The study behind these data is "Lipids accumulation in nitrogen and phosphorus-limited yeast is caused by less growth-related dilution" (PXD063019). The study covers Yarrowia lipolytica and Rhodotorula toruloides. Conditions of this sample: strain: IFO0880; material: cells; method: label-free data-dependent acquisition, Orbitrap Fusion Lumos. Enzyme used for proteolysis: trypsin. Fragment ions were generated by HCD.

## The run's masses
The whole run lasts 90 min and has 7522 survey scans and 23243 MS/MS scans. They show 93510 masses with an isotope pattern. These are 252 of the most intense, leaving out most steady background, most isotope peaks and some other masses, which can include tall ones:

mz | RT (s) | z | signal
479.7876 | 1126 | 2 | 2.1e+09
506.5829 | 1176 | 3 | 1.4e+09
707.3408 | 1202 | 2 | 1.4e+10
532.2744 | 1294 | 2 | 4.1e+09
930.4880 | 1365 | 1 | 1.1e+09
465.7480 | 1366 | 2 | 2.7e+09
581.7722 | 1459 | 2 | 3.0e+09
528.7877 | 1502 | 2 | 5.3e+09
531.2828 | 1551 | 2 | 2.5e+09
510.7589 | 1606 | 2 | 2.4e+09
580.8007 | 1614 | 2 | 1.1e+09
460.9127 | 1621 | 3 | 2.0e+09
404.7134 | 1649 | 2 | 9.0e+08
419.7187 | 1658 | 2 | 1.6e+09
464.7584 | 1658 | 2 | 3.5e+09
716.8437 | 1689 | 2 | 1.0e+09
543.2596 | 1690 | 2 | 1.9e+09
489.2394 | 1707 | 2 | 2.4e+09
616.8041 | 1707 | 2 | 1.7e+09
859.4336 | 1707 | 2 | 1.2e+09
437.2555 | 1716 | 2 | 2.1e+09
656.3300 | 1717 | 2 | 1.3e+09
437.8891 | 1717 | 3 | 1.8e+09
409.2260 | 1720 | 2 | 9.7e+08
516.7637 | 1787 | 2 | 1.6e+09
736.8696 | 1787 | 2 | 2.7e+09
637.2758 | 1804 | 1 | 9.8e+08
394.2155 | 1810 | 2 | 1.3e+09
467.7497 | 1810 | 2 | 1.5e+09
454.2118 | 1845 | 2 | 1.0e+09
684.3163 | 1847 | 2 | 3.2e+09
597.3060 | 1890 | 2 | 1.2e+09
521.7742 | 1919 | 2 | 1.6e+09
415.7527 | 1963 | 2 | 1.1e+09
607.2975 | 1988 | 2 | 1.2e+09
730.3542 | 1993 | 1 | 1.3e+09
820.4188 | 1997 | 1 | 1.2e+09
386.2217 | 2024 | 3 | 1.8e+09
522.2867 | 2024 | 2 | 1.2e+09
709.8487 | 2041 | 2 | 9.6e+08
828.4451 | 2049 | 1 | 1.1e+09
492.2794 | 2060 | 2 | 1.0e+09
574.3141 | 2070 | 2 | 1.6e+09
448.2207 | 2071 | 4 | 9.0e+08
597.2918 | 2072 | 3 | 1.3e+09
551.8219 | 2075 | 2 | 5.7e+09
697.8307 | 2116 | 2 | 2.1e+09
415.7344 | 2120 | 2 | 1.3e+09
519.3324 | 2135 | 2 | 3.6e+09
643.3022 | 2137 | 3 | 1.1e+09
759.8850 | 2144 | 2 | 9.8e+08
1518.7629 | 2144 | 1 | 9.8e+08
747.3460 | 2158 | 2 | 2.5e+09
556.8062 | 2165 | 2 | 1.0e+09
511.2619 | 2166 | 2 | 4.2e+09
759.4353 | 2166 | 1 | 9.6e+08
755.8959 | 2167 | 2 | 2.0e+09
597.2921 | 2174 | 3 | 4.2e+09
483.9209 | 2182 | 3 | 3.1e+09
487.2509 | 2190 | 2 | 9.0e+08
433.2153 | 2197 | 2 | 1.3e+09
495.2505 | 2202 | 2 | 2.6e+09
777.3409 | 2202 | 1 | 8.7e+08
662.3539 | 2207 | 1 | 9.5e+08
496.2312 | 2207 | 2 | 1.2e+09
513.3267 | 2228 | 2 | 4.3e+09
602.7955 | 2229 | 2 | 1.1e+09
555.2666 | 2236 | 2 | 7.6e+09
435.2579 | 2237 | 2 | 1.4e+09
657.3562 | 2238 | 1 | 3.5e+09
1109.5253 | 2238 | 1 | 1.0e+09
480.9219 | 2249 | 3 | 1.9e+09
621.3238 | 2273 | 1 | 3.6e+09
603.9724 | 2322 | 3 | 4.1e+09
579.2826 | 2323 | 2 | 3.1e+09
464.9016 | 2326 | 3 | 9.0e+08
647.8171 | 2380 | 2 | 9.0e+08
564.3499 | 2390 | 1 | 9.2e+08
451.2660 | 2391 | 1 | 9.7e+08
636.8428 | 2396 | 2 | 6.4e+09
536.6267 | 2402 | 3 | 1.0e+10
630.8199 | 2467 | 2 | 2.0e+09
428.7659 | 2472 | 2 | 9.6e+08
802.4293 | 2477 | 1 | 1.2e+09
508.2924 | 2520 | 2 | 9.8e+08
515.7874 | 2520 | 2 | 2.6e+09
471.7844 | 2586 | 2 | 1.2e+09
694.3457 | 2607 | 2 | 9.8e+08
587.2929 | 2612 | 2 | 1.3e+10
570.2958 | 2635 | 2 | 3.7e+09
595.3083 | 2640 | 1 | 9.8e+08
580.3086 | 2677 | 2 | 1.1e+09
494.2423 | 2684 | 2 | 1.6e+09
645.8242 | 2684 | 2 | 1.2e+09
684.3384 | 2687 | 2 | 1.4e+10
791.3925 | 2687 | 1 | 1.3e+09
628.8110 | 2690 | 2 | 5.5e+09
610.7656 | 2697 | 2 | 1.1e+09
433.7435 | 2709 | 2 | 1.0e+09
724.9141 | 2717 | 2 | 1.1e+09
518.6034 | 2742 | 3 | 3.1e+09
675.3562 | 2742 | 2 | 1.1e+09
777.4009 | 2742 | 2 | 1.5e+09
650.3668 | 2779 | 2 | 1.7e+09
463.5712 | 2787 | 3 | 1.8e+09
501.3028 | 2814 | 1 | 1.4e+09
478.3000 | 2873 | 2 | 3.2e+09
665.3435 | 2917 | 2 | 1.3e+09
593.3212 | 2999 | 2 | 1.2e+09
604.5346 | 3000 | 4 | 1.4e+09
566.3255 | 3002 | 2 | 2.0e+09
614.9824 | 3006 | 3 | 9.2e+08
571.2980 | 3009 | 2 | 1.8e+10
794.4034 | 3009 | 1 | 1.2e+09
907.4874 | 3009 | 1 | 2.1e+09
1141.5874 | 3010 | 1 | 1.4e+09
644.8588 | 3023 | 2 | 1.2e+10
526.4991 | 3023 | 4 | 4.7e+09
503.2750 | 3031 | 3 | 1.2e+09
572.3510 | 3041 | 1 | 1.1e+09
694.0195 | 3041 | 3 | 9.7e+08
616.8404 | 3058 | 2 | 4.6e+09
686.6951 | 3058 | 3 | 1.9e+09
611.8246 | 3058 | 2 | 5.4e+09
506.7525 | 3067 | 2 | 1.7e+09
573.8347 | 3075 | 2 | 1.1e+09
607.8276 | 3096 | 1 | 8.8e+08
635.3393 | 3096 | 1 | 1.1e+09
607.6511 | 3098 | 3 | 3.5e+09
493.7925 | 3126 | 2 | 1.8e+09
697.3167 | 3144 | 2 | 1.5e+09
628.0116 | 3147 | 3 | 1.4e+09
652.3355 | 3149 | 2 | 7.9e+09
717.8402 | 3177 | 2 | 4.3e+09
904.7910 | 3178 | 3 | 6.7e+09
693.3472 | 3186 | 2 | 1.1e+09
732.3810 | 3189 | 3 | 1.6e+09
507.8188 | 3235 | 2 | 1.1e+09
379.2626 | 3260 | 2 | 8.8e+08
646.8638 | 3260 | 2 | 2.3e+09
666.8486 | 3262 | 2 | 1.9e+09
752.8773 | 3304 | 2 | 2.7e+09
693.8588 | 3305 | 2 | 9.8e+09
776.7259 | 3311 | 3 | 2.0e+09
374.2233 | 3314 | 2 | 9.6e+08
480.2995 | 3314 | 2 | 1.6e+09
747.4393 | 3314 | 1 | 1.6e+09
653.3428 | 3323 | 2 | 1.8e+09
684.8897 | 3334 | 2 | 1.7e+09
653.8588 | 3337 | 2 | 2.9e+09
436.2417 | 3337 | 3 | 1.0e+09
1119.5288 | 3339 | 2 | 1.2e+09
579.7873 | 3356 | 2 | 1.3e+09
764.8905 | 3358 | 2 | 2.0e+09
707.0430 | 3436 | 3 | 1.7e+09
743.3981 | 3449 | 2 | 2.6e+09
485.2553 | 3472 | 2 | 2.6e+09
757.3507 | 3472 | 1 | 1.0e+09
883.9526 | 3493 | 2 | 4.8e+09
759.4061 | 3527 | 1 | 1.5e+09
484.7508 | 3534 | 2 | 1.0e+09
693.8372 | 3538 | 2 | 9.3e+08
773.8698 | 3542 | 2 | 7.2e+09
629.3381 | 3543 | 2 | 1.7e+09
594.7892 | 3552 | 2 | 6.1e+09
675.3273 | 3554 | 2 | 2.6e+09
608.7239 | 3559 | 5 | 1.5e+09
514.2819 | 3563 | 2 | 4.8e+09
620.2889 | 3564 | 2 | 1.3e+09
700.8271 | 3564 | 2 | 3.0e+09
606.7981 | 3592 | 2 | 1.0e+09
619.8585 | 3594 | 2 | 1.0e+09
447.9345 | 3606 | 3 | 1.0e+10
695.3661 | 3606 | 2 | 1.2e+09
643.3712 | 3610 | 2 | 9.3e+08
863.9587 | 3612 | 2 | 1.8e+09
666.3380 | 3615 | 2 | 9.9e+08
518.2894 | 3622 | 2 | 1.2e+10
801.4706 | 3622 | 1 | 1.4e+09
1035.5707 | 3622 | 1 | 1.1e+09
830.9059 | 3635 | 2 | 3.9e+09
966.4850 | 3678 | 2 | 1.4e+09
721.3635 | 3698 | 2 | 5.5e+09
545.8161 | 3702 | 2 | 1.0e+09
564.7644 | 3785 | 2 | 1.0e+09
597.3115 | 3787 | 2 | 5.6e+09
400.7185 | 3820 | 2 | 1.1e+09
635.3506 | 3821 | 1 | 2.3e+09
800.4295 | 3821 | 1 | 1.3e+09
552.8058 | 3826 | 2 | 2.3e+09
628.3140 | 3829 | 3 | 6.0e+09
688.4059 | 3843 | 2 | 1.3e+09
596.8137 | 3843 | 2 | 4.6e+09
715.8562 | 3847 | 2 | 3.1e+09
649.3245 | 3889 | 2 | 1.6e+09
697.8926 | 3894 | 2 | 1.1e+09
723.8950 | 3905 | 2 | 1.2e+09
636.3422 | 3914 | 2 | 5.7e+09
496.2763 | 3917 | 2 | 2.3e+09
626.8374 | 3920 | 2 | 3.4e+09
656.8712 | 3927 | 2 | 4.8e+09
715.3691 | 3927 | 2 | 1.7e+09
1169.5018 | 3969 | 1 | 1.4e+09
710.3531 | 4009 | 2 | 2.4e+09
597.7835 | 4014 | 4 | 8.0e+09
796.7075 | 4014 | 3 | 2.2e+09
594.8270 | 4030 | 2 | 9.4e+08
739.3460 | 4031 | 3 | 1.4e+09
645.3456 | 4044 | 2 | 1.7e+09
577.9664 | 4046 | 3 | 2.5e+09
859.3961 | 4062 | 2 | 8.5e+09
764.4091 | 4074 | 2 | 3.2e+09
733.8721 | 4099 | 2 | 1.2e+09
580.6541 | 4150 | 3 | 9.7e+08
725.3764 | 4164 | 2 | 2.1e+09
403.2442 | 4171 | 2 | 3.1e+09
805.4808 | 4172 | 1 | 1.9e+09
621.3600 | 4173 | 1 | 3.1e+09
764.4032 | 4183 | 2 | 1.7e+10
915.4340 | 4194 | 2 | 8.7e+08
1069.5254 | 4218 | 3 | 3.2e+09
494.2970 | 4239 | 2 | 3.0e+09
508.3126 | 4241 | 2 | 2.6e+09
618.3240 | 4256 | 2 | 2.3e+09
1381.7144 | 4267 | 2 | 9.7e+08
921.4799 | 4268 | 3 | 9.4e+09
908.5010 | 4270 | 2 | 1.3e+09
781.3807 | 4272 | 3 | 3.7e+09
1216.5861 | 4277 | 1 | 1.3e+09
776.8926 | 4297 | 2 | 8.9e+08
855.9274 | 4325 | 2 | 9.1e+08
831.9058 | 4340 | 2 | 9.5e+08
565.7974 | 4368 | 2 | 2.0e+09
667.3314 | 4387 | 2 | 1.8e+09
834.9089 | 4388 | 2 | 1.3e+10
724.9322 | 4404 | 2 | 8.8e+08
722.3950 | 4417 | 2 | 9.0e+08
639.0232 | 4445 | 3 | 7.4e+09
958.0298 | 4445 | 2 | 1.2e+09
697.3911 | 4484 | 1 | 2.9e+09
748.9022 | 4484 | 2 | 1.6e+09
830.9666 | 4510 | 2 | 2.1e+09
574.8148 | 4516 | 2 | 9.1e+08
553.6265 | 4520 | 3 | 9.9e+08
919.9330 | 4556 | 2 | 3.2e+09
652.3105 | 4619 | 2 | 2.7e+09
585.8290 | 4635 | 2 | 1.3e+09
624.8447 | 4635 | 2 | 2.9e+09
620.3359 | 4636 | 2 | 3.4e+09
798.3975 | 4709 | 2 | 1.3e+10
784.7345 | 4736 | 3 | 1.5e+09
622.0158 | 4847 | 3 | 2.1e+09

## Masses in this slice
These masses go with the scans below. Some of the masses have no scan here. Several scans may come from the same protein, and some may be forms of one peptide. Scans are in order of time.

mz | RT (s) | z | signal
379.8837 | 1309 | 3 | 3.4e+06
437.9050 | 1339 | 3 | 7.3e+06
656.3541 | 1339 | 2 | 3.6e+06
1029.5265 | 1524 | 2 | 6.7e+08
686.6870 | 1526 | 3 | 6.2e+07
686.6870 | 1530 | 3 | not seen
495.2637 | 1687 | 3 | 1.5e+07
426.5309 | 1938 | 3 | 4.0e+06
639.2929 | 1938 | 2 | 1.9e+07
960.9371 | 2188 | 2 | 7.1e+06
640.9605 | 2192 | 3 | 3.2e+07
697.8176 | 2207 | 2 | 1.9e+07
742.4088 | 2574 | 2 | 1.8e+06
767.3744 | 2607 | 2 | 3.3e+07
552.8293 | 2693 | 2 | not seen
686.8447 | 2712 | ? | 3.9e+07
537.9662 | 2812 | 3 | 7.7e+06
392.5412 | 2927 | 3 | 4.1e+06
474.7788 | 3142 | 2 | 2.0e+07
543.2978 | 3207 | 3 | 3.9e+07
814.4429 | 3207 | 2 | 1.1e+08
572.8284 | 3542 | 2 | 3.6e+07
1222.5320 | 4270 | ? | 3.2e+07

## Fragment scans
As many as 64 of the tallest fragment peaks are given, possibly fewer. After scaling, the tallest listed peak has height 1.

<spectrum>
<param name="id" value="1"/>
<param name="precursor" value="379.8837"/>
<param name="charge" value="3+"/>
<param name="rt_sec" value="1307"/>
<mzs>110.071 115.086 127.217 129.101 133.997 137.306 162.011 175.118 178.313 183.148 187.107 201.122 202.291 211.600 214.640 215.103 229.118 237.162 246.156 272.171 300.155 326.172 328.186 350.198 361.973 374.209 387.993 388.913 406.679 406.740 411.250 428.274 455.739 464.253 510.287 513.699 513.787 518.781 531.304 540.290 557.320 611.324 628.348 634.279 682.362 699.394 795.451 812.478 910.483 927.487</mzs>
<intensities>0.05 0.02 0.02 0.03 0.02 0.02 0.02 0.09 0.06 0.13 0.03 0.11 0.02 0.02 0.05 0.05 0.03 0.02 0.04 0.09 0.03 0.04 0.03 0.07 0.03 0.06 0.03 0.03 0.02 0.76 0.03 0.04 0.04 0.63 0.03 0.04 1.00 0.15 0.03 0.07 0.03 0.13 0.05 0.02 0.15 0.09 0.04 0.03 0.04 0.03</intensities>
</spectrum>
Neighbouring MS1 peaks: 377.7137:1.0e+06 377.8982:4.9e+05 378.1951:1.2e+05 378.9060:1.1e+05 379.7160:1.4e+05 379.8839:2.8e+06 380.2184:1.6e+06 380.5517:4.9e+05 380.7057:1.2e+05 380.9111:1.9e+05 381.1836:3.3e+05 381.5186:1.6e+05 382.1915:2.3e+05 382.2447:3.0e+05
Peak identities: nothing assigned
What it could be: unidentified

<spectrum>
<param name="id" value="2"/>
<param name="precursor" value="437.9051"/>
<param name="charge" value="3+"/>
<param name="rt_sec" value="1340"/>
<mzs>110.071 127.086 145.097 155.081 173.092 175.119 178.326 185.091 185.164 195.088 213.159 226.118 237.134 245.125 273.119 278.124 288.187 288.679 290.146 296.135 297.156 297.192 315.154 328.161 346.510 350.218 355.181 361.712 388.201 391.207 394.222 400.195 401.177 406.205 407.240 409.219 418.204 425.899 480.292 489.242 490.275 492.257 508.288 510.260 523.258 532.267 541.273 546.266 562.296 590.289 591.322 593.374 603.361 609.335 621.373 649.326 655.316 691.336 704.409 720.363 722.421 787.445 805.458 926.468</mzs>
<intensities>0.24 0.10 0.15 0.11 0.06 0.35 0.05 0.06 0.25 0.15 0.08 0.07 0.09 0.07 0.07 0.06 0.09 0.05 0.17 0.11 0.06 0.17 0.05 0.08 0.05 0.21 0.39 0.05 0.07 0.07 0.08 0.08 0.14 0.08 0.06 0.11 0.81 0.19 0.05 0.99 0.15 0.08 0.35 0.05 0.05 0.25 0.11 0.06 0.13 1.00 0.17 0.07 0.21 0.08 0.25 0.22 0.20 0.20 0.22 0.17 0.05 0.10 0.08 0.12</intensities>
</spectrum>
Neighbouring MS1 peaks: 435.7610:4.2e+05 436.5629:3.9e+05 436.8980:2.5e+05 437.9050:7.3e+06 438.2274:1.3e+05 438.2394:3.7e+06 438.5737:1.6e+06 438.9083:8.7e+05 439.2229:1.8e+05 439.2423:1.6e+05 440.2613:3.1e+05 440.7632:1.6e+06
Peak identities: y1 = 175.12, y2 = 290.15, y3 = 418.20, y4 = 489.24, y4++ = 245.13, y5 = 590.29, y6 = 691.34, b2 = 213.16, b3 = 350.22, b4 = 407.24, b5 = 508.29, b6 = 621.37, b7 = 722.42, b7++ = 361.71, y2-NH3 = 273.12, y3-H2O = 400.20, y3-NH3 = 401.18, y10-H2O++ = 541.27, b5-H2O = 490.28, b6-H2O = 603.36, b7-H2O = 704.41, b8-H2O = 805.46, a2 = 185.16, a5 = 480.29, a6 = 593.37, TA-CO internal = 145.10, TA-H2O internal = 155.08, TA internal = 173.09, HG internal = 195.09, VH internal = 237.13, HGT-H2O internal = 278.12, HGT internal = 296.14, HGTL internal = 409.22, imm. H = 110.07
What it could be:
#1 IVHGTLTTAQDR, 99%

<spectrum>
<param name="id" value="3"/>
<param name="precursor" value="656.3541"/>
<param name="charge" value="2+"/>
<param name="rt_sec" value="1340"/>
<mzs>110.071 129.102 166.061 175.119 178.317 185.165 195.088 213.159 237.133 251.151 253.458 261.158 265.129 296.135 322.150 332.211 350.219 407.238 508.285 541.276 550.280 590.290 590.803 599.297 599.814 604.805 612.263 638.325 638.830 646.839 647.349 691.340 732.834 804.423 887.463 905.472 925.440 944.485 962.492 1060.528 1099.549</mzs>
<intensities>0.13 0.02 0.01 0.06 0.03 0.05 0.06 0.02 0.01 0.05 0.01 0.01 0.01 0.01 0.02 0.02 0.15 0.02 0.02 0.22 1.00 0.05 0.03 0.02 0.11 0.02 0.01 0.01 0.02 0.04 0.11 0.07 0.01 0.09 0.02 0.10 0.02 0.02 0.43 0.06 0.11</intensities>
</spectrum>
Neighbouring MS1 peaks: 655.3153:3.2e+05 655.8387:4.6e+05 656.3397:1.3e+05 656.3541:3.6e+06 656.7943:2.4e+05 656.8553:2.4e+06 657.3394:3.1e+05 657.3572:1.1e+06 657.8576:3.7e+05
Same neutral mass as scan 2, at another charge and at about the same time. The peaks in common include scan 2's b2, b3, b4, b5, y1, y5 and y6.
Peak identities: y1 = 175.12, y5 = 590.29, y6 = 691.34, y7 = 804.42, y8 = 905.47, y9 = 962.49, y10 = 1099.55, y10++ = 550.28, y11++ = 599.81, b2 = 213.16, b3 = 350.22, b4 = 407.24, b5 = 508.29, y8-H2O = 887.46, y9-H2O = 944.49, y10-H2O++ = 541.28, y11-H2O++ = 590.80, b3-H2O = 332.21, a2 = 185.17, parent-H2O++ = 647.35, HG internal = 195.09, VH internal = 237.13, HGT internal = 296.14, imm. H = 110.07
What it could be:
#1 IVHGTLTTAQDR, 99%

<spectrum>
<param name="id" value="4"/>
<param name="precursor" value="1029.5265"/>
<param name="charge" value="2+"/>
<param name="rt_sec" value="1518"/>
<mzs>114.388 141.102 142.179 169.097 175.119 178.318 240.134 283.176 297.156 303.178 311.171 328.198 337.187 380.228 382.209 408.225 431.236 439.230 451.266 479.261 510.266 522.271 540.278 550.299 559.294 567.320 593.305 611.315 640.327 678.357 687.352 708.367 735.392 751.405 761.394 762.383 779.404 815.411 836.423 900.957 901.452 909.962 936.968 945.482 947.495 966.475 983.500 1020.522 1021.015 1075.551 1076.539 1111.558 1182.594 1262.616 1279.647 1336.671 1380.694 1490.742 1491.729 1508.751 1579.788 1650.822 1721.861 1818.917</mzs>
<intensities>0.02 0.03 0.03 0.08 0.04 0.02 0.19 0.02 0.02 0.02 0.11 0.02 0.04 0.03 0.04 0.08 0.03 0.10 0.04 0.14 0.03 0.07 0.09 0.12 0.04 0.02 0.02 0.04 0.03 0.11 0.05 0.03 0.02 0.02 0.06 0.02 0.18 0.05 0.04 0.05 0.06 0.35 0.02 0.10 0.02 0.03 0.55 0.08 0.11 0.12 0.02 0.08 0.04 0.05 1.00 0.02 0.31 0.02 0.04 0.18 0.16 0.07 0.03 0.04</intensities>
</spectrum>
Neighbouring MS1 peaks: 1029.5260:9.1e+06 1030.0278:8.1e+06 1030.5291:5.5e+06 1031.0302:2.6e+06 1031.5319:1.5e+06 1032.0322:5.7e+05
Peak identities: y1 = 175.12, y2 = 303.18, y3 = 431.24, y4 = 559.29, y5 = 687.35, y6 = 815.41, y8 = 983.50, y9 = 1111.56, y10 = 1182.59, y11 = 1279.65, y11++ = 640.33, y12 = 1380.69, y13 = 1508.75, y14 = 1579.79, y15 = 1650.82, y16 = 1721.86, y17 = 1818.92, y17++ = 909.96, y18++ = 945.48, b2 = 169.10, b3 = 240.13, b4 = 337.19, b5 = 408.23, b6 = 479.26, b7 = 550.30, b8 = 678.36, b9 = 779.40, b11 = 947.50, b12 = 1075.55, y8-NH3 = 966.48, y11-NH3 = 1262.62, y13-H2O = 1490.74, y13-NH3 = 1491.73, y17-H2O++ = 900.96, y17-NH3++ = 901.45, y18-NH3++ = 936.97, b9-H2O = 761.39, b9-NH3 = 762.38, a2 = 141.10, a5 = 380.23, a6 = 451.27, a9 = 751.41, parent-H2O++ = 1020.52, parent-NH3++ = 1021.02, PAQ internal = 297.16, AAPA internal = 311.17, PAAAQ internal = 439.23, PAAAQT internal = 540.28, PAQPAQ internal = 593.31
What it could be:
#1 PAAPAAAQTPAQPAQQQQQR, 99%

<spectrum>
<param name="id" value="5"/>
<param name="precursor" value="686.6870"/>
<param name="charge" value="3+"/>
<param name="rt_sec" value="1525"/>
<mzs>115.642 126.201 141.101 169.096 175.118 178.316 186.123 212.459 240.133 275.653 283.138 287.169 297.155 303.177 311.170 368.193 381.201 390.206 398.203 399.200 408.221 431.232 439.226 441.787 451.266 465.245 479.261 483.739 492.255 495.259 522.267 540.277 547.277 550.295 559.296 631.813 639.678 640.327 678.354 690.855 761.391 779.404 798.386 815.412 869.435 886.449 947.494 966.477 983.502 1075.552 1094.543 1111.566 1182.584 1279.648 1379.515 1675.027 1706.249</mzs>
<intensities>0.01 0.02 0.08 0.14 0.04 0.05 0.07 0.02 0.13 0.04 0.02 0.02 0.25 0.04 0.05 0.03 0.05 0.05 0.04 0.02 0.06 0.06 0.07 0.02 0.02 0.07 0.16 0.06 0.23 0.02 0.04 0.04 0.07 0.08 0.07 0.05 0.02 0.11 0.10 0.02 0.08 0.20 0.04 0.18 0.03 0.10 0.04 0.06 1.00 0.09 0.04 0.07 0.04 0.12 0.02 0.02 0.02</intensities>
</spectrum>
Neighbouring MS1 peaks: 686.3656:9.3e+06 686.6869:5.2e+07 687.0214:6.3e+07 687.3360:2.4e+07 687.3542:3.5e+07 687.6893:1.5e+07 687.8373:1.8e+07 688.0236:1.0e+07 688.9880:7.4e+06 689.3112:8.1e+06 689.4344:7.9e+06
The same neutral mass as scan 4, in a different charge state and at about the same time. Recurring here: that scan's y3, y4, y6, y8, y9, y10, y11 and y11++.
Peak identities: y1 = 175.12, y2 = 303.18, y3 = 431.23, y4 = 559.30, y6 = 815.41, y7 = 886.45, y8 = 983.50, y8++ = 492.26, y9 = 1111.57, y10 = 1182.58, y11 = 1279.65, y11++ = 640.33, y12++ = 690.86, b2 = 169.10, b3 = 240.13, b5 = 408.22, b6 = 479.26, b7 = 550.30, b8 = 678.35, b9 = 779.40, b11 = 947.49, b12 = 1075.55, y6-NH3 = 798.39, y7-NH3 = 869.44, y8-NH3 = 966.48, y8-NH3++ = 483.74, y9-NH3 = 1094.54, y11-NH3++ = 631.81, b9-H2O = 761.39, a2 = 141.10, a6 = 451.27, PAQ internal = 297.16, AAPA internal = 311.17, AQPA internal = 368.19, AQTP internal = 398.20, PAAAQ internal = 439.23, PAQPA internal = 465.25, PAAAQT internal = 540.28
What it could be:
#1 PAAPAAAQTPAQPAQQQQQR, 99%

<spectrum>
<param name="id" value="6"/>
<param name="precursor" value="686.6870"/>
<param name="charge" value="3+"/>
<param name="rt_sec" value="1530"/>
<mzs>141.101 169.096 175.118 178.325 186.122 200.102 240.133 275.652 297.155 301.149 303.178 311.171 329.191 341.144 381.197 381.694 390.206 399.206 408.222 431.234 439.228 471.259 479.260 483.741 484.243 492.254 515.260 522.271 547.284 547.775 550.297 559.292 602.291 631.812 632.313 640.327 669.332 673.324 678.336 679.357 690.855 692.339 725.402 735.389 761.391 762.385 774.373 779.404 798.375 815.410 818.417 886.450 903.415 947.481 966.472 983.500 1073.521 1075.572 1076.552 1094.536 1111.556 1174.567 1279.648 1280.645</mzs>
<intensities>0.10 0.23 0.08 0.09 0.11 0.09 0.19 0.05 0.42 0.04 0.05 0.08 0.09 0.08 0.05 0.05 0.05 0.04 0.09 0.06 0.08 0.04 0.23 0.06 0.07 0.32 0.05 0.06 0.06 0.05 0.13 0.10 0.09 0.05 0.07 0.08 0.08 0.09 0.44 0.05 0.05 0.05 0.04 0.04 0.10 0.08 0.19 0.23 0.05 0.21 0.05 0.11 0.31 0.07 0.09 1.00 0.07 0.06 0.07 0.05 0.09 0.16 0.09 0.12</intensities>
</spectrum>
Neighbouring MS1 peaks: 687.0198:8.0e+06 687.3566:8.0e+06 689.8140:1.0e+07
The same precursor as scan 5 and at about the same time. Recurring here: that scan's y6, y7, y8, y8++, y9, y11, y11++ and y12++.
Peak identities: y1 = 175.12, y2 = 303.18, y3 = 431.23, y4 = 559.29, y6 = 815.41, y7 = 886.45, y8 = 983.50, y8++ = 492.25, y9 = 1111.56, y11 = 1279.65, y11++ = 640.33, y12++ = 690.86, b2 = 169.10, b3 = 240.13, b5 = 408.22, b6 = 479.26, b7 = 550.30, b9 = 779.40, b11 = 947.48, y6-NH3 = 798.38, y8-NH3 = 966.47, y8-NH3++ = 483.74, y9-NH3 = 1094.54, y9-NH3++ = 547.78, y11-NH3++ = 631.81, b9-H2O = 761.39, b9-NH3 = 762.39, a2 = 141.10, AQ internal = 200.10, PAQ internal = 297.16, AQT internal = 301.15, AAPA internal = 311.17, PAAAQ internal = 439.23, y11-NH3++ iso1 = 632.31, y11 iso1 = 1280.65
What it could be:
#1 PAAPAAAQTPAQPAQQQQQR, 99%

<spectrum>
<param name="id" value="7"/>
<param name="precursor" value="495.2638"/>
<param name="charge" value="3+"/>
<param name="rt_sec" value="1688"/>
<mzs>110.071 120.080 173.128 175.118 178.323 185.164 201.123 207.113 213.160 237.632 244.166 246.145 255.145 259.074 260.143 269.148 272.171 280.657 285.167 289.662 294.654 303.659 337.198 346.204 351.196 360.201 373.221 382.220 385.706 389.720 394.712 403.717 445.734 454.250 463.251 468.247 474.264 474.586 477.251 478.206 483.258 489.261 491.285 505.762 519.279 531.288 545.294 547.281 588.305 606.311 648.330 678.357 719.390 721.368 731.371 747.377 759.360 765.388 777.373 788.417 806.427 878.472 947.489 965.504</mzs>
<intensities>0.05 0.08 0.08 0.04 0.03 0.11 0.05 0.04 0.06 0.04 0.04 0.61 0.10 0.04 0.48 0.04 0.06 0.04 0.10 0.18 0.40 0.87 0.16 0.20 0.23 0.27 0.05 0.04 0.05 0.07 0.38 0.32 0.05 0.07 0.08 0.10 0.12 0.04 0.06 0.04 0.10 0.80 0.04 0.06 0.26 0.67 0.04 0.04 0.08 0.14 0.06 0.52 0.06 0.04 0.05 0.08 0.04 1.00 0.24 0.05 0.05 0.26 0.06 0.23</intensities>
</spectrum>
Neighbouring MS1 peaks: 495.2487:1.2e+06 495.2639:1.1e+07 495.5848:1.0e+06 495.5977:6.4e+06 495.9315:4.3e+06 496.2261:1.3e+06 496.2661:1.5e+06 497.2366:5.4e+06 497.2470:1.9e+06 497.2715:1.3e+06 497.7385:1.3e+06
Peak identities: y1 = 175.12, y2 = 272.17, y3 = 373.22, y4 = 474.26, y5 = 531.29, y6 = 678.36, y7 = 765.39, y8 = 878.47, y9 = 965.50, y9++ = 483.26, b2 = 285.17, b3 = 382.22, b4 = 519.28, b4++ = 260.14, b5 = 606.31, b5++ = 303.66, b6 = 719.39, b6++ = 360.20, b7 = 806.43, b7++ = 403.72, b8++ = 477.25, b9++ = 505.76, y2-NH3 = 255.15, y7-H2O = 747.38, y9-H2O = 947.49, b5-H2O = 588.31, b5-H2O++ = 294.65, b6-H2O++ = 351.20, b7-H2O = 788.42, b7-H2O++ = 394.71, b8-H2O++ = 468.25, b10-H2O++ = 547.28, a4 = 491.29, parent-H2O+++ = 489.26, SL-CO internal = 173.13, SL internal = 201.12, imm. H = 110.07, imm. F = 120.08
What it could be:
#1 RQPHSLSFGTTPR, 99%

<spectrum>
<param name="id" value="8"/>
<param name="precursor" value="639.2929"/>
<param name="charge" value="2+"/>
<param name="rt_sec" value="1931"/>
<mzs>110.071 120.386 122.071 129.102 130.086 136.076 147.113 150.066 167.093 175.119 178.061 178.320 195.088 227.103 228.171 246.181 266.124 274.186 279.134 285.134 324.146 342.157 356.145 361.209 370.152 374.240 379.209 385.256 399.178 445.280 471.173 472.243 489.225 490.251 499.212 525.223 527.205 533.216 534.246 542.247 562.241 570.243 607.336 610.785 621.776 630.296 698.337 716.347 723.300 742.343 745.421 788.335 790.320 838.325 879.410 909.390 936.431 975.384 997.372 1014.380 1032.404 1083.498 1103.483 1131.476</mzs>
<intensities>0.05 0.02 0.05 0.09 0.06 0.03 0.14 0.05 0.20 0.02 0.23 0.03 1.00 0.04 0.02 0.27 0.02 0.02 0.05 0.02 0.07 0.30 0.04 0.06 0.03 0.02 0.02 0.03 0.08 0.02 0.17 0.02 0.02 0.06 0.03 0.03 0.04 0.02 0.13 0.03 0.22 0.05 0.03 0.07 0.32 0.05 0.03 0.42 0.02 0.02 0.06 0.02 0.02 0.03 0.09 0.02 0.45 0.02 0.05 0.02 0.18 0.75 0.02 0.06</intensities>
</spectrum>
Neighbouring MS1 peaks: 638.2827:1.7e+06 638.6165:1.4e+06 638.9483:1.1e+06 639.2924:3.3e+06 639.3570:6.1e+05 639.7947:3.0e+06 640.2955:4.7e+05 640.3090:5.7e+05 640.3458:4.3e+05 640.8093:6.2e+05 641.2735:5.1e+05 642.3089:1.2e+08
Peak identities: y1 = 147.11, y2 = 246.18, y3 = 361.21, y4 = 490.25, y6 = 716.35, y7 = 879.41, y8 = 936.43, y9 = 1083.50, y10++ = 610.79, b2 = 195.09, b3 = 342.16, b4 = 399.18, b5 = 562.24, b7 = 788.34, b9 = 1032.40, b10 = 1131.48, y1-H2O = 129.10, y1-NH3 = 130.09, y2-H2O = 228.17, y4-H2O = 472.24, y6-H2O = 698.34, b3-H2O = 324.15, a2 = 167.09, a5 = 534.25, a10 = 1103.48, PE internal = 227.10, HF internal = 285.13, PEE internal = 356.15, PEED internal = 471.17, PEEDV internal = 570.24, imm. H = 110.07, imm. Y = 136.08
What it could be:
#1 GHFGYPEEDVK, 99%

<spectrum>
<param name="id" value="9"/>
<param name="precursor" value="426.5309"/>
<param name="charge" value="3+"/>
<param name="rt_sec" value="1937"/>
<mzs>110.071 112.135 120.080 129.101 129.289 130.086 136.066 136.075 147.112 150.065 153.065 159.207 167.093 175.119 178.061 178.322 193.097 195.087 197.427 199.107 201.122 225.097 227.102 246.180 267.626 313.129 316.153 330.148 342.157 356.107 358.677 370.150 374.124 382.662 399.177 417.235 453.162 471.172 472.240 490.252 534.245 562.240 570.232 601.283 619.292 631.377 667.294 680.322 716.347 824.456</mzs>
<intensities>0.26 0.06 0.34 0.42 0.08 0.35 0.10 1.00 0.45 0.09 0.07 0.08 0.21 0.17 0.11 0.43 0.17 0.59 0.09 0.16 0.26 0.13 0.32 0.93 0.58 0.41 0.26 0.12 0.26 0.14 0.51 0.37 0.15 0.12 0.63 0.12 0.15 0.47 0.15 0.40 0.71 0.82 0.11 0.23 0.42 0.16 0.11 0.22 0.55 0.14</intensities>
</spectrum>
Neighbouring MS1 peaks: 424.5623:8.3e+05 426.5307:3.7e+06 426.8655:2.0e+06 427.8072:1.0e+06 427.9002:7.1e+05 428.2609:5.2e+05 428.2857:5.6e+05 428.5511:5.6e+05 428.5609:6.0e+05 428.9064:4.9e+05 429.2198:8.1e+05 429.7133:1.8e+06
The same neutral mass as scan 8, in a different charge state and at about the same time. Shared peaks include scan 8's b2, b3, b4, b5, y1, y2, y4 and y6.
Peak identities: y1 = 147.11, y2 = 246.18, y4 = 490.25, y5 = 619.29, y6 = 716.35, y6++ = 358.68, b2 = 195.09, b3 = 342.16, b4 = 399.18, b5 = 562.24, b6++ = 330.15, y1-H2O = 129.10, y1-NH3 = 130.09, y4-H2O = 472.24, y5-H2O = 601.28, a2 = 167.09, a5 = 534.25, PE-CO internal = 199.11, PE internal = 227.10, PEED internal = 471.17, imm. H = 110.07, imm. F = 120.08, imm. Y = 136.08
What it could be:
#1 GHFGYPEEDVK, 99%

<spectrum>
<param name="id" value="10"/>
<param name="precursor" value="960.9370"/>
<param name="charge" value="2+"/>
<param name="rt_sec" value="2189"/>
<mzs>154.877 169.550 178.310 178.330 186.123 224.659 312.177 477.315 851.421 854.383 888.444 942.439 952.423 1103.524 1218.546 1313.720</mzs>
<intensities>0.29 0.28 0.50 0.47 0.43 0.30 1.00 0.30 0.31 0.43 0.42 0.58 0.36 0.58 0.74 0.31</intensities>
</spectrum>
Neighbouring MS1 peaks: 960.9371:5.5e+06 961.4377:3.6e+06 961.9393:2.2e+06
Peak identities: y2 = 312.18, y8 = 888.44, y10 = 1103.52, y16++ = 854.38, b13 = 1218.55, a2 = 186.12, parent-NH3++ = 952.42
What it could be:
#1 NVSDSSIDSQGGAYIDHR, 90%

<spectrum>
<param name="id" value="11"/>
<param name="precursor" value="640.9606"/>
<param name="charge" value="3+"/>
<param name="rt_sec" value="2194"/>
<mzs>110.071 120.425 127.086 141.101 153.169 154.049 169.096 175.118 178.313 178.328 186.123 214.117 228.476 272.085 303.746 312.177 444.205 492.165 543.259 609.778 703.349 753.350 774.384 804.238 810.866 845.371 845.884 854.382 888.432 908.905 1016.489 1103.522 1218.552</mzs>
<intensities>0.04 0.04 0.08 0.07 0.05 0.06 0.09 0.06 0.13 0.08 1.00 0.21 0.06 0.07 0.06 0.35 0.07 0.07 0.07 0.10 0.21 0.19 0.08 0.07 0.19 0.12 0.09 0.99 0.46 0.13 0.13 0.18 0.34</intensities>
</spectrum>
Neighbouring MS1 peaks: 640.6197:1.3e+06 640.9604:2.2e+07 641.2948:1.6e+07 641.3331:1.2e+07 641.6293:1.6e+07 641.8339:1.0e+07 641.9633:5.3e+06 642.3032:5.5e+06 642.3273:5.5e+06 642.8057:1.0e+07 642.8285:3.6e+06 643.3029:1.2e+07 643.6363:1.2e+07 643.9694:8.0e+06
Same neutral mass as scan 10, in a different charge state and at about the same time. Recurring here: that scan's y2, y8, y10 and y16++.
Peak identities: y1 = 175.12, y2 = 312.18, y5 = 703.35, y6 = 774.38, y8 = 888.43, y9 = 1016.49, y10 = 1103.52, y11 = 1218.55, y11++ = 609.78, y14++ = 753.35, y15++ = 810.87, y16++ = 854.38, b2 = 214.12, y10-H2O++ = 543.26, y16-H2O++ = 845.37, a2 = 186.12, IDSQ internal = 444.21, imm. H = 110.07
What it could be:
#1 NVSDSSIDSQGGAYIDHR, 99%

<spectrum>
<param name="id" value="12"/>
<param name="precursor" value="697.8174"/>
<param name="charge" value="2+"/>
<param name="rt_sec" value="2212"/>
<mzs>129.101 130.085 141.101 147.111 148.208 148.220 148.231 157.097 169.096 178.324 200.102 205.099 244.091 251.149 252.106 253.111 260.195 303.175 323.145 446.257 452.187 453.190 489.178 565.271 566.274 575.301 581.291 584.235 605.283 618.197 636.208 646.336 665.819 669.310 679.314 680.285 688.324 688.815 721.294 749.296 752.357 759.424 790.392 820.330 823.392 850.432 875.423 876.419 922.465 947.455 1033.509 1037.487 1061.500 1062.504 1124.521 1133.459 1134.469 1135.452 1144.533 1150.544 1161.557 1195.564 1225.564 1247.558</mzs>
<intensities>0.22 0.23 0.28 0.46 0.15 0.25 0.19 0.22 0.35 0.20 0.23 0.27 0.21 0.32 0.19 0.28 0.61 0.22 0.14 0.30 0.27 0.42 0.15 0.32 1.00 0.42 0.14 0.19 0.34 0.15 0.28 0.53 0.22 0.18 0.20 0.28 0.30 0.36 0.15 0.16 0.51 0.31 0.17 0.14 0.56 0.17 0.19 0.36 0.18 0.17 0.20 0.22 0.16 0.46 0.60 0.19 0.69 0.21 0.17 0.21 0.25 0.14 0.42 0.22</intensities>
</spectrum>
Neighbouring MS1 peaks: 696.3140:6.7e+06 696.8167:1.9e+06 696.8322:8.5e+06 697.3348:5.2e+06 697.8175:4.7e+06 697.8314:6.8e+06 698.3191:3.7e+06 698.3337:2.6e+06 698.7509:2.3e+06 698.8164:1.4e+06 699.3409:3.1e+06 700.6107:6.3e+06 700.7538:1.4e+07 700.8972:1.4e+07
Peak identities: y1 = 147.11, y2 = 260.20, y4 = 446.26, y5 = 575.30, y6 = 646.34, y7 = 759.42, b2 = 251.15, b4 = 489.18, b5 = 636.21, b6 = 749.30, b7 = 820.33, y1-H2O = 129.10, y1-NH3 = 130.09, b5-H2O = 618.20, a6 = 721.29, parent-CH4SO++ = 665.82, parent-H2O++ = 688.82
What it could be:
#1 LHC[Trioxidation]SM[Oxidation]LAEDAIK, 85%

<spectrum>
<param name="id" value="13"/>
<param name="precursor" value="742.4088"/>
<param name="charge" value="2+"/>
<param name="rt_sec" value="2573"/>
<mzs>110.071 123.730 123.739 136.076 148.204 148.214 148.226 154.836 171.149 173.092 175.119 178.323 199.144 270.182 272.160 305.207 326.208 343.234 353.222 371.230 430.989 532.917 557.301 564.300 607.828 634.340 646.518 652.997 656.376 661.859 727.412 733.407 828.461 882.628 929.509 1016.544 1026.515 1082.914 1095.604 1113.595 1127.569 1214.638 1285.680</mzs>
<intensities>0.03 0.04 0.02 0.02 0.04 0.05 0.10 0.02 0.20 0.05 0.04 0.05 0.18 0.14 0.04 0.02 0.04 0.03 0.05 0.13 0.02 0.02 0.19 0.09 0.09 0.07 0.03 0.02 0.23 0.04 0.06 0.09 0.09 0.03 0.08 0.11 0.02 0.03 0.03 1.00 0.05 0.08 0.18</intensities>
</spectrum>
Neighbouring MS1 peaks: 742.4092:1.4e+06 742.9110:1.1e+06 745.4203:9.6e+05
Peak identities: y1 = 175.12, y6 = 656.38, y7 = 727.41, y9 = 929.51, y10 = 1016.54, y11 = 1113.60, y11++ = 557.30, y12 = 1214.64, y12++ = 607.83, y13 = 1285.68, b2 = 199.14, b3 = 270.18, b4 = 371.23, y13-H2O++ = 634.34, b4-H2O = 353.22, a2 = 171.15, a4 = 343.23, parent-H2O++ = 733.41, AT internal = 173.09, VAT internal = 272.16
What it could be:
#1 VVATPSTTAPSSPLR, 99%

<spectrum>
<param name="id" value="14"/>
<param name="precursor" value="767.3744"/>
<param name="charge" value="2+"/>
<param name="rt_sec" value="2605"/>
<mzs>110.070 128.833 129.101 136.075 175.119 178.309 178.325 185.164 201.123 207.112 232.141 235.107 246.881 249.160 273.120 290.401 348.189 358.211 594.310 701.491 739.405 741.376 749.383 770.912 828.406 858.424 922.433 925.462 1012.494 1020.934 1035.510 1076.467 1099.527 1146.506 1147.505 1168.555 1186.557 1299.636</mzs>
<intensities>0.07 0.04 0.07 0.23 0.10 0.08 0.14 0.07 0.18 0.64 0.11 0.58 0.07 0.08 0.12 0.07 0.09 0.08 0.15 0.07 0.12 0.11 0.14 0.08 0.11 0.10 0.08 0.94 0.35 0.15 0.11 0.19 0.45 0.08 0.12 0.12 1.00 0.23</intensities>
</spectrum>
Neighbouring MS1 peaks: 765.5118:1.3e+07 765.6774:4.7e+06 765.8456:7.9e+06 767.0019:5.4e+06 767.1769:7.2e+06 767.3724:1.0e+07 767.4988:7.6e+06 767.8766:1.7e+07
Peak identities: y6 = 594.31, y7 = 741.38, y8 = 828.41, y9 = 925.46, y10 = 1012.49, y11 = 1099.53, y12 = 1186.56, y13 = 1299.64, b2 = 235.11, b3 = 348.19, y1-H2O = 129.10, y12-H2O = 1168.56, b9-H2O = 922.43, a2 = 207.11, IS internal = 201.12, imm. Y = 136.08
What it could be:
#1 AYISSSPSFSTSATK, 99%

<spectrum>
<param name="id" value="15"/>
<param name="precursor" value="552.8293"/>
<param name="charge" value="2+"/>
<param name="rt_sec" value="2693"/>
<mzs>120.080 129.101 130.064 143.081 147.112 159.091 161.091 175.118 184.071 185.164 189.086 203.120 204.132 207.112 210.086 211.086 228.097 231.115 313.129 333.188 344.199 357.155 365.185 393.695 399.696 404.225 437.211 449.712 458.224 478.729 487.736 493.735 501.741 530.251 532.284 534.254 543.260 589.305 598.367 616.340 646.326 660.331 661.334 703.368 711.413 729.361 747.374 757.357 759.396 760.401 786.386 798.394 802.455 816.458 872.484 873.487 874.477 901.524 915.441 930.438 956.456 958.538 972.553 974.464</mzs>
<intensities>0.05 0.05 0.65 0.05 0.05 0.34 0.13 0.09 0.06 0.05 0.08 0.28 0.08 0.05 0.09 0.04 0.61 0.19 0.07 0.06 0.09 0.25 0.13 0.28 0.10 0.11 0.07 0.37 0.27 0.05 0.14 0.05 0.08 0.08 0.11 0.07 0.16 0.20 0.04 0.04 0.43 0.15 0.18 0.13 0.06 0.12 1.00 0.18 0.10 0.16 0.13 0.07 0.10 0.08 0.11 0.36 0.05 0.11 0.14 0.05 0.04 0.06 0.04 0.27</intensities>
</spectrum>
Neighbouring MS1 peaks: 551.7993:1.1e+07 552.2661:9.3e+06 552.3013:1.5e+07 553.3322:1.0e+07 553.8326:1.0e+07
Peak identities: y1 = 147.11, y2 = 204.13, b6 = 598.37, b8 = 802.46, b9 = 901.52, b10 = 958.54, y1-H2O = 129.10, imm. F = 120.08
What it could be:
#1 RLAASVFGVGK, 90%

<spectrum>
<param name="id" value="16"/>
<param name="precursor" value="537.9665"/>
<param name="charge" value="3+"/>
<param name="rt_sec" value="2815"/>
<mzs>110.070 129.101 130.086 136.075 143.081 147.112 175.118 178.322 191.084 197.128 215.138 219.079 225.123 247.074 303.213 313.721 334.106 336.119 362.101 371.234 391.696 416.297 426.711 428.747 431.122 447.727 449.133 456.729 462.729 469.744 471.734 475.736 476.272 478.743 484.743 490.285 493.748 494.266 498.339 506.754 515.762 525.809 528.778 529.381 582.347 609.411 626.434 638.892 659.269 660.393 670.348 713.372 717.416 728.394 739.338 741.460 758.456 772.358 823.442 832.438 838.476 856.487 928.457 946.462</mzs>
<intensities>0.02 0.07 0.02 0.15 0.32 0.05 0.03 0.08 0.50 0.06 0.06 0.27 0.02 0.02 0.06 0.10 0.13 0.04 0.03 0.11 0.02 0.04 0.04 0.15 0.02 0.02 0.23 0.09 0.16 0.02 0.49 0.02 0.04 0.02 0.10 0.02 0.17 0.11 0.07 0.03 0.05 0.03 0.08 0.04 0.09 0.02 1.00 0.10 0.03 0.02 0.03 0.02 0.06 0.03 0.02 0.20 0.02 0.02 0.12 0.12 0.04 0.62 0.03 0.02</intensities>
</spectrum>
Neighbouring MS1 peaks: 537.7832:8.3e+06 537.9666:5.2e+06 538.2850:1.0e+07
Peak identities: y1 = 175.12, y7 = 823.44, y8++ = 476.27, y9++ = 525.81, y10++ = 582.35, y11++ = 638.89, b3 = 336.12, imm. H = 110.07, imm. Y = 136.08
What it could be:
#1 DGYIIVKPEVVHSR, 90%

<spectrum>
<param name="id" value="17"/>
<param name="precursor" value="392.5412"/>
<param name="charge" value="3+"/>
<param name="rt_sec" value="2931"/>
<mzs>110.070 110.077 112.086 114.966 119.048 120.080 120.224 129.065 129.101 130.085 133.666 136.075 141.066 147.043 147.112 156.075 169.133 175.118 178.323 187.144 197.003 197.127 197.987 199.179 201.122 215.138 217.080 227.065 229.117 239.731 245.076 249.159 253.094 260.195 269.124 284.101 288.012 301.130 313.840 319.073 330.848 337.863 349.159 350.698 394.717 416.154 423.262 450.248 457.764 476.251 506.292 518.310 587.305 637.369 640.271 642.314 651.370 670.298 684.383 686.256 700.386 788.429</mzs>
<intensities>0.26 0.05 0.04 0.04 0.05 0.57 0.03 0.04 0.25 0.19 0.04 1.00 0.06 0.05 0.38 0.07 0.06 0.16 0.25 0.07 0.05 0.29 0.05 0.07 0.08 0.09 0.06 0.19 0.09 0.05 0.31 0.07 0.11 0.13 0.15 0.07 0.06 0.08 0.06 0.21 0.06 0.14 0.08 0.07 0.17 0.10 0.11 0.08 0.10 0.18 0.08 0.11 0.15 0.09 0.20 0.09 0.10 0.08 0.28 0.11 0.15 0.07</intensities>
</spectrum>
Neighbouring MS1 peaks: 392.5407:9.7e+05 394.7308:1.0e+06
Peak identities: y1 = 147.11, y2 = 260.20, y3 = 423.26, y5 = 651.37, y6 = 788.43, y6++ = 394.72, y7++ = 476.25, b5 = 640.27, y1-H2O = 129.10, y1-NH3 = 130.09, a2 = 197.13, YHD internal = 416.15, imm. H = 110.07, imm. Y = 136.08
What it could be:
#1 [Gln->pyro-Glu]-QLYHDLYLK, 99%

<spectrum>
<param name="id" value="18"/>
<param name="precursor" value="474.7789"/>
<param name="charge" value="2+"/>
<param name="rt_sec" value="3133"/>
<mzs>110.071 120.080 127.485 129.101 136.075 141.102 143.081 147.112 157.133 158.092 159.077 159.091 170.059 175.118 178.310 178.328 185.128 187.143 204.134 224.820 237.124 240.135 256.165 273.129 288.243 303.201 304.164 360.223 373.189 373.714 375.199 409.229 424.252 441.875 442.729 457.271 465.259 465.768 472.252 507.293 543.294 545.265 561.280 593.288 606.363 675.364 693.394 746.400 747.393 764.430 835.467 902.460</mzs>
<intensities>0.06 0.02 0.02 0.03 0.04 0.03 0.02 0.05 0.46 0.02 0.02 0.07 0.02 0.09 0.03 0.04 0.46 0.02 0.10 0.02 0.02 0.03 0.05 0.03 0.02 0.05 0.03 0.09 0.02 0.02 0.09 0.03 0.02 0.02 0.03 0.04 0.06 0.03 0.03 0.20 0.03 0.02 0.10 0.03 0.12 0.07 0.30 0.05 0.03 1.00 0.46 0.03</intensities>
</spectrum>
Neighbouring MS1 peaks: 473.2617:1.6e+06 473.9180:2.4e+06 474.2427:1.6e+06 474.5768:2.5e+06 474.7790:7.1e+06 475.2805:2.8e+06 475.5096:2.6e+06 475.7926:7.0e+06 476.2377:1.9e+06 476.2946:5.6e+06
Peak identities: y1 = 147.11, y2 = 204.13, y3 = 303.20, y4 = 360.22, y5 = 507.29, y6 = 606.36, y7 = 693.39, y8 = 764.43, y9 = 835.47, b2 = 185.13, b3 = 256.17, y1-H2O = 129.10, y8-H2O++ = 373.71, y9-H2O++ = 409.23, b5-H2O = 424.25, a2 = 157.13, AA internal = 143.08, AS internal = 159.08, VFG internal = 304.16, imm. F = 120.08
What it could be:
#1 LAASVFGVGK, 99%

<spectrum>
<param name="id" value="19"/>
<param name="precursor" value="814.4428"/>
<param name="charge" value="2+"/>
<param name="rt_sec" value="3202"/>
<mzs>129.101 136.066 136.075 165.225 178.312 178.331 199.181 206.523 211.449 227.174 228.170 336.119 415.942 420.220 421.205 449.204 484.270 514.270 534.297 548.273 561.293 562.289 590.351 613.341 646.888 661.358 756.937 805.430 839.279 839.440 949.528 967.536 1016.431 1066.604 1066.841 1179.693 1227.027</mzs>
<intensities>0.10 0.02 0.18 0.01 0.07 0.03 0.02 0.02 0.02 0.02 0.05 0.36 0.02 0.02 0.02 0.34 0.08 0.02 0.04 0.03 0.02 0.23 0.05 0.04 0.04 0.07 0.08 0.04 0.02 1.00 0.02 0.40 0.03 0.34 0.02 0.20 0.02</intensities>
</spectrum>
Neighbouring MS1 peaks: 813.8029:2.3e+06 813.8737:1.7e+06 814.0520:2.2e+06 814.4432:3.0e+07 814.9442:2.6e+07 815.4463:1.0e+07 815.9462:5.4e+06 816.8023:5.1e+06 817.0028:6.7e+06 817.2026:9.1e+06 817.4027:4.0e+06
Against scan 16, this peptide measures about 15.99 Da heavier. The peaks in common include that scan's b3. Moved by the same mass, divided by the ion's charge: that scan's y7 to 839.44, y8++ to 484.27, y10++ to 590.35, y11++ to 646.89.
Peak identities: y4 = 514.27, y5 = 613.34, y7 = 839.44, y7++ = 420.22, y8 = 967.54, y8++ = 484.27, y9 = 1066.60, y10 = 1179.69, y10++ = 590.35, y11++ = 646.89, y13++ = 756.94, b3 = 336.12, b4 = 449.20, b5 = 562.29, b6 = 661.36, y8-H2O = 949.53, a5 = 534.30, parent-H2O++ = 805.43, II-CO internal = 199.18, II internal = 227.17, VK internal = 228.17, imm. Y = 136.08
What it could be:
#1 DGYIIVKPEVVH[Oxidation]SR, 70%

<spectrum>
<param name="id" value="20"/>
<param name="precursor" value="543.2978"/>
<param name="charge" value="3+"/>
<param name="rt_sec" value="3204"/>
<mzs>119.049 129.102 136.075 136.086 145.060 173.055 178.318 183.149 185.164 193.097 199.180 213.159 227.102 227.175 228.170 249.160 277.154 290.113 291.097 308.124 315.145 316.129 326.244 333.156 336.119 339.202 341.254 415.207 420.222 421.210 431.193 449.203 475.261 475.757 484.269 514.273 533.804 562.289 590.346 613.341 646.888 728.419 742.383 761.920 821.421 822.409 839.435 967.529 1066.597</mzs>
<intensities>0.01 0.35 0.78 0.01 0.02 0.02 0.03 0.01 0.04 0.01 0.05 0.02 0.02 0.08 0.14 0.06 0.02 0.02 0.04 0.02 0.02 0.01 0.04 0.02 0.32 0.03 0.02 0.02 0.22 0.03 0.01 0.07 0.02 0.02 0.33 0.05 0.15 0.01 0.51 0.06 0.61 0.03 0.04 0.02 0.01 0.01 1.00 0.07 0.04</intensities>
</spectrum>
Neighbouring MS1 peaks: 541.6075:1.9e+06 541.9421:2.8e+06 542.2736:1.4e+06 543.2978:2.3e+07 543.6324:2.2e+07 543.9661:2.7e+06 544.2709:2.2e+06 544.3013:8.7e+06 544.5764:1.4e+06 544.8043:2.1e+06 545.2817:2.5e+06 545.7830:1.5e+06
Compared with scan 16, the neutral mass is about 15.99 Da heavier. Shared peaks include that scan's b3. Shifted by that mass, divided by the ion's charge: scan 16's y7 to 839.44, y8++ to 484.27, y9++ to 533.80, y10++ to 590.35, y11++ to 646.89.
Peak identities: y3 = 415.21, y4 = 514.27, y5 = 613.34, y6 = 742.38, y7 = 839.44, y7++ = 420.22, y8 = 967.53, y8++ = 484.27, y9 = 1066.60, y9++ = 533.80, y10++ = 590.35, y11++ = 646.89, y12++ = 728.42, b2 = 173.06, b3 = 336.12, b4 = 449.20, b5 = 562.29, y7-H2O = 821.42, y7-NH3 = 822.41, y8-H2O++ = 475.26, y8-NH3++ = 475.76, b4-H2O = 431.19, a2 = 145.06, a3 = 308.12, a4 = 421.21, IV-CO internal = 185.16, II-CO internal = 199.18, IV internal = 213.16, PE internal = 227.10, II internal = 227.18, VK internal = 228.17, YI-CO internal = 249.16, YI internal = 277.15, IIV internal = 326.24, IVK internal = 341.25, imm. Y = 136.08
What it could be:
#1 DGYIIVKPEVVH[Oxidation]SR, 70%

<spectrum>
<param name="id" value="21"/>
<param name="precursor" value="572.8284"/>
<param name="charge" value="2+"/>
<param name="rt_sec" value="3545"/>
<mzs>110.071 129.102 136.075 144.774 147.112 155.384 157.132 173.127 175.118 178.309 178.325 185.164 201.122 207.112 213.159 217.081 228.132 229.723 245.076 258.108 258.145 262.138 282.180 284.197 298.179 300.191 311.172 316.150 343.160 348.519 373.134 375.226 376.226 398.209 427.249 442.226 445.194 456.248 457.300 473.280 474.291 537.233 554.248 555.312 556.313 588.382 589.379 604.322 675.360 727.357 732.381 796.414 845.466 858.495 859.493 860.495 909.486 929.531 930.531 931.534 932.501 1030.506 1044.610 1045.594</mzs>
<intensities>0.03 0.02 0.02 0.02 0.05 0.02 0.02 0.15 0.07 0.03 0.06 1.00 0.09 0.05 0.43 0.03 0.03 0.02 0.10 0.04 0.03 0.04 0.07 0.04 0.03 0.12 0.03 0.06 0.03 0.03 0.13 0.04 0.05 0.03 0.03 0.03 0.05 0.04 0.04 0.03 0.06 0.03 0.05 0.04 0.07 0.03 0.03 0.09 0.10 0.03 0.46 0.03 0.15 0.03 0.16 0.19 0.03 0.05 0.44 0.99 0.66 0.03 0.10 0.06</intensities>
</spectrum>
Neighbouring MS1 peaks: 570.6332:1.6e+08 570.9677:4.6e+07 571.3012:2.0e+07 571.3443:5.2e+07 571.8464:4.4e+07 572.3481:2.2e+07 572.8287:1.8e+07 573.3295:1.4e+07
Peak identities: y1 = 175.12, y4 = 473.28, y5 = 604.32, y6 = 675.36, y7 = 732.38, y8 = 845.47, y9 = 932.50, y10 = 1045.59, b2 = 213.16, b3 = 300.19, y4-NH3 = 456.25, b3-H2O = 282.18, a2 = 185.16, LS-CO internal = 173.13, LS internal = 201.12, QV internal = 228.13, SLG internal = 258.15
What it could be:
#1 VLSLGAMQVAR, 50%
#2 VISLGAMQVAR, 50%

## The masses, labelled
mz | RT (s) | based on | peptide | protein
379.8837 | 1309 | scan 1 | no label | -
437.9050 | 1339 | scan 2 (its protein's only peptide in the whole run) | IVHGTLTTAQDR | D-xylose 1-dehydrogenase (NADP(+), D-xylono-1,5-lactone-forming) (A0A0K3CKJ4) (rests on one peptide)
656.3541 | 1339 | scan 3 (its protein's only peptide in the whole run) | IVHGTLTTAQDR | D-xylose 1-dehydrogenase (NADP(+), D-xylono-1,5-lactone-forming) (A0A0K3CKJ4) (rests on one peptide)
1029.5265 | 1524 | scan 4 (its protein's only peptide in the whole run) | PAAPAAAQTPAQPAQQQQQR | BY PROTMAP: gi|647403498|emb|CDR49612.1| RHTO0S28e01662g1_1 [Rhodosporidium toruloides] (A0A0K3CD26) (rests on one peptide)
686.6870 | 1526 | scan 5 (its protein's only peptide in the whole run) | PAAPAAAQTPAQPAQQQQQR | BY PROTMAP: gi|647403498|emb|CDR49612.1| RHTO0S28e01662g1_1 [Rhodosporidium toruloides] (A0A0K3CD26) (rests on one peptide)
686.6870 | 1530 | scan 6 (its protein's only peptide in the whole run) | PAAPAAAQTPAQPAQQQQQR | BY PROTMAP: gi|647403498|emb|CDR49612.1| RHTO0S28e01662g1_1 [Rhodosporidium toruloides] (A0A0K3CD26) (rests on one peptide)
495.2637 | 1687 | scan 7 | RQPHSLSFGTTPR | RHTO0S15e05028g1_1 (A0A061BDJ0)
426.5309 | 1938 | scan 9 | GHFGYPEEDVK | Ca3427-like PBP 2 domain-containing protein (A0A2S9ZXM1)
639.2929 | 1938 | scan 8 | GHFGYPEEDVK | Ca3427-like PBP 2 domain-containing protein (A0A2S9ZXM1)
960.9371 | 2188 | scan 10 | NVSDSSIDSQGGAYIDHR | RHTO0S15e05028g1_1 (A0A061BDJ0)
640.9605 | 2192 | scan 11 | NVSDSSIDSQGGAYIDHR | RHTO0S15e05028g1_1 (A0A061BDJ0)
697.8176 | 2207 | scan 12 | LHC[Trioxidation]SM[Oxidation]LAEDAIK | Iron-sulfur cluster assembly protein (A0A0K3CKI2)
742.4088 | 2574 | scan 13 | VVATPSTTAPSSPLR | Ca3427-like PBP 2 domain-containing protein (A0A2S9ZXM1)
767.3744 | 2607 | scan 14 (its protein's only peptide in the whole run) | AYISSSPSFSTSATK | Thiamine pyrophosphate enzyme, N-terminal TPP binding domain-domain containing protein (A0A2S9ZXY3) (rests on one peptide)
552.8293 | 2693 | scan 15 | RLAASVFGVGK | 60S ribosomal protein l19 (A0A511K6X1)
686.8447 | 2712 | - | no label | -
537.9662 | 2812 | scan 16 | DGYIIVKPEVVHSR | 60S ribosomal protein l19 (A0A511K6X1)
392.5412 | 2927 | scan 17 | [Gln->pyro-Glu]-QLYHDLYLK | 60S ribosomal protein l19 (A0A511K6X1)
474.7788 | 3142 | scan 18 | LAASVFGVGK | 60S ribosomal protein l19 (A0A511K6X1)
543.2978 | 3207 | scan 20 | DGYIIVKPEVVH[Oxidation]SR (uncertain) | 60S ribosomal protein l19 (A0A511K6X1), if the peptide is right
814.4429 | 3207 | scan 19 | DGYIIVKPEVVH[Oxidation]SR (uncertain) | 60S ribosomal protein l19 (A0A511K6X1), if the peptide is right
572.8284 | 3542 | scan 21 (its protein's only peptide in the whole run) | VLSLGAMQVAR (I or L uncertain) | RHTO0S29e00496g1_1 (A0A061BNS3) (rests on one peptide)
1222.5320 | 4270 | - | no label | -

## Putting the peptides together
- Scans 7, 10 and 11: 2 peptides of RHTO0S15e05028g1_1 (RHTO0S_15e05028g, A0A061BDJ0). These scans cover residues 26-56 of its 802 residues.
- Scans 8, 9 and 13: 2 peptides of Ca3427-like PBP 2 domain-containing protein (AAT19DRAFT_11243, A0A2S9ZXM1). These scans cover residues 252-266 and 299-309 of its 364 residues.
- Scans 15, 16, 17 and 18: 4 peptides of 60S ribosomal protein l19 (Rt10032_c01g0106, A0A511K6X1). These scans cover residues 9-19, 47-60 and 118-126 of its 202 residues. Scans 19 and 20 may belong here too.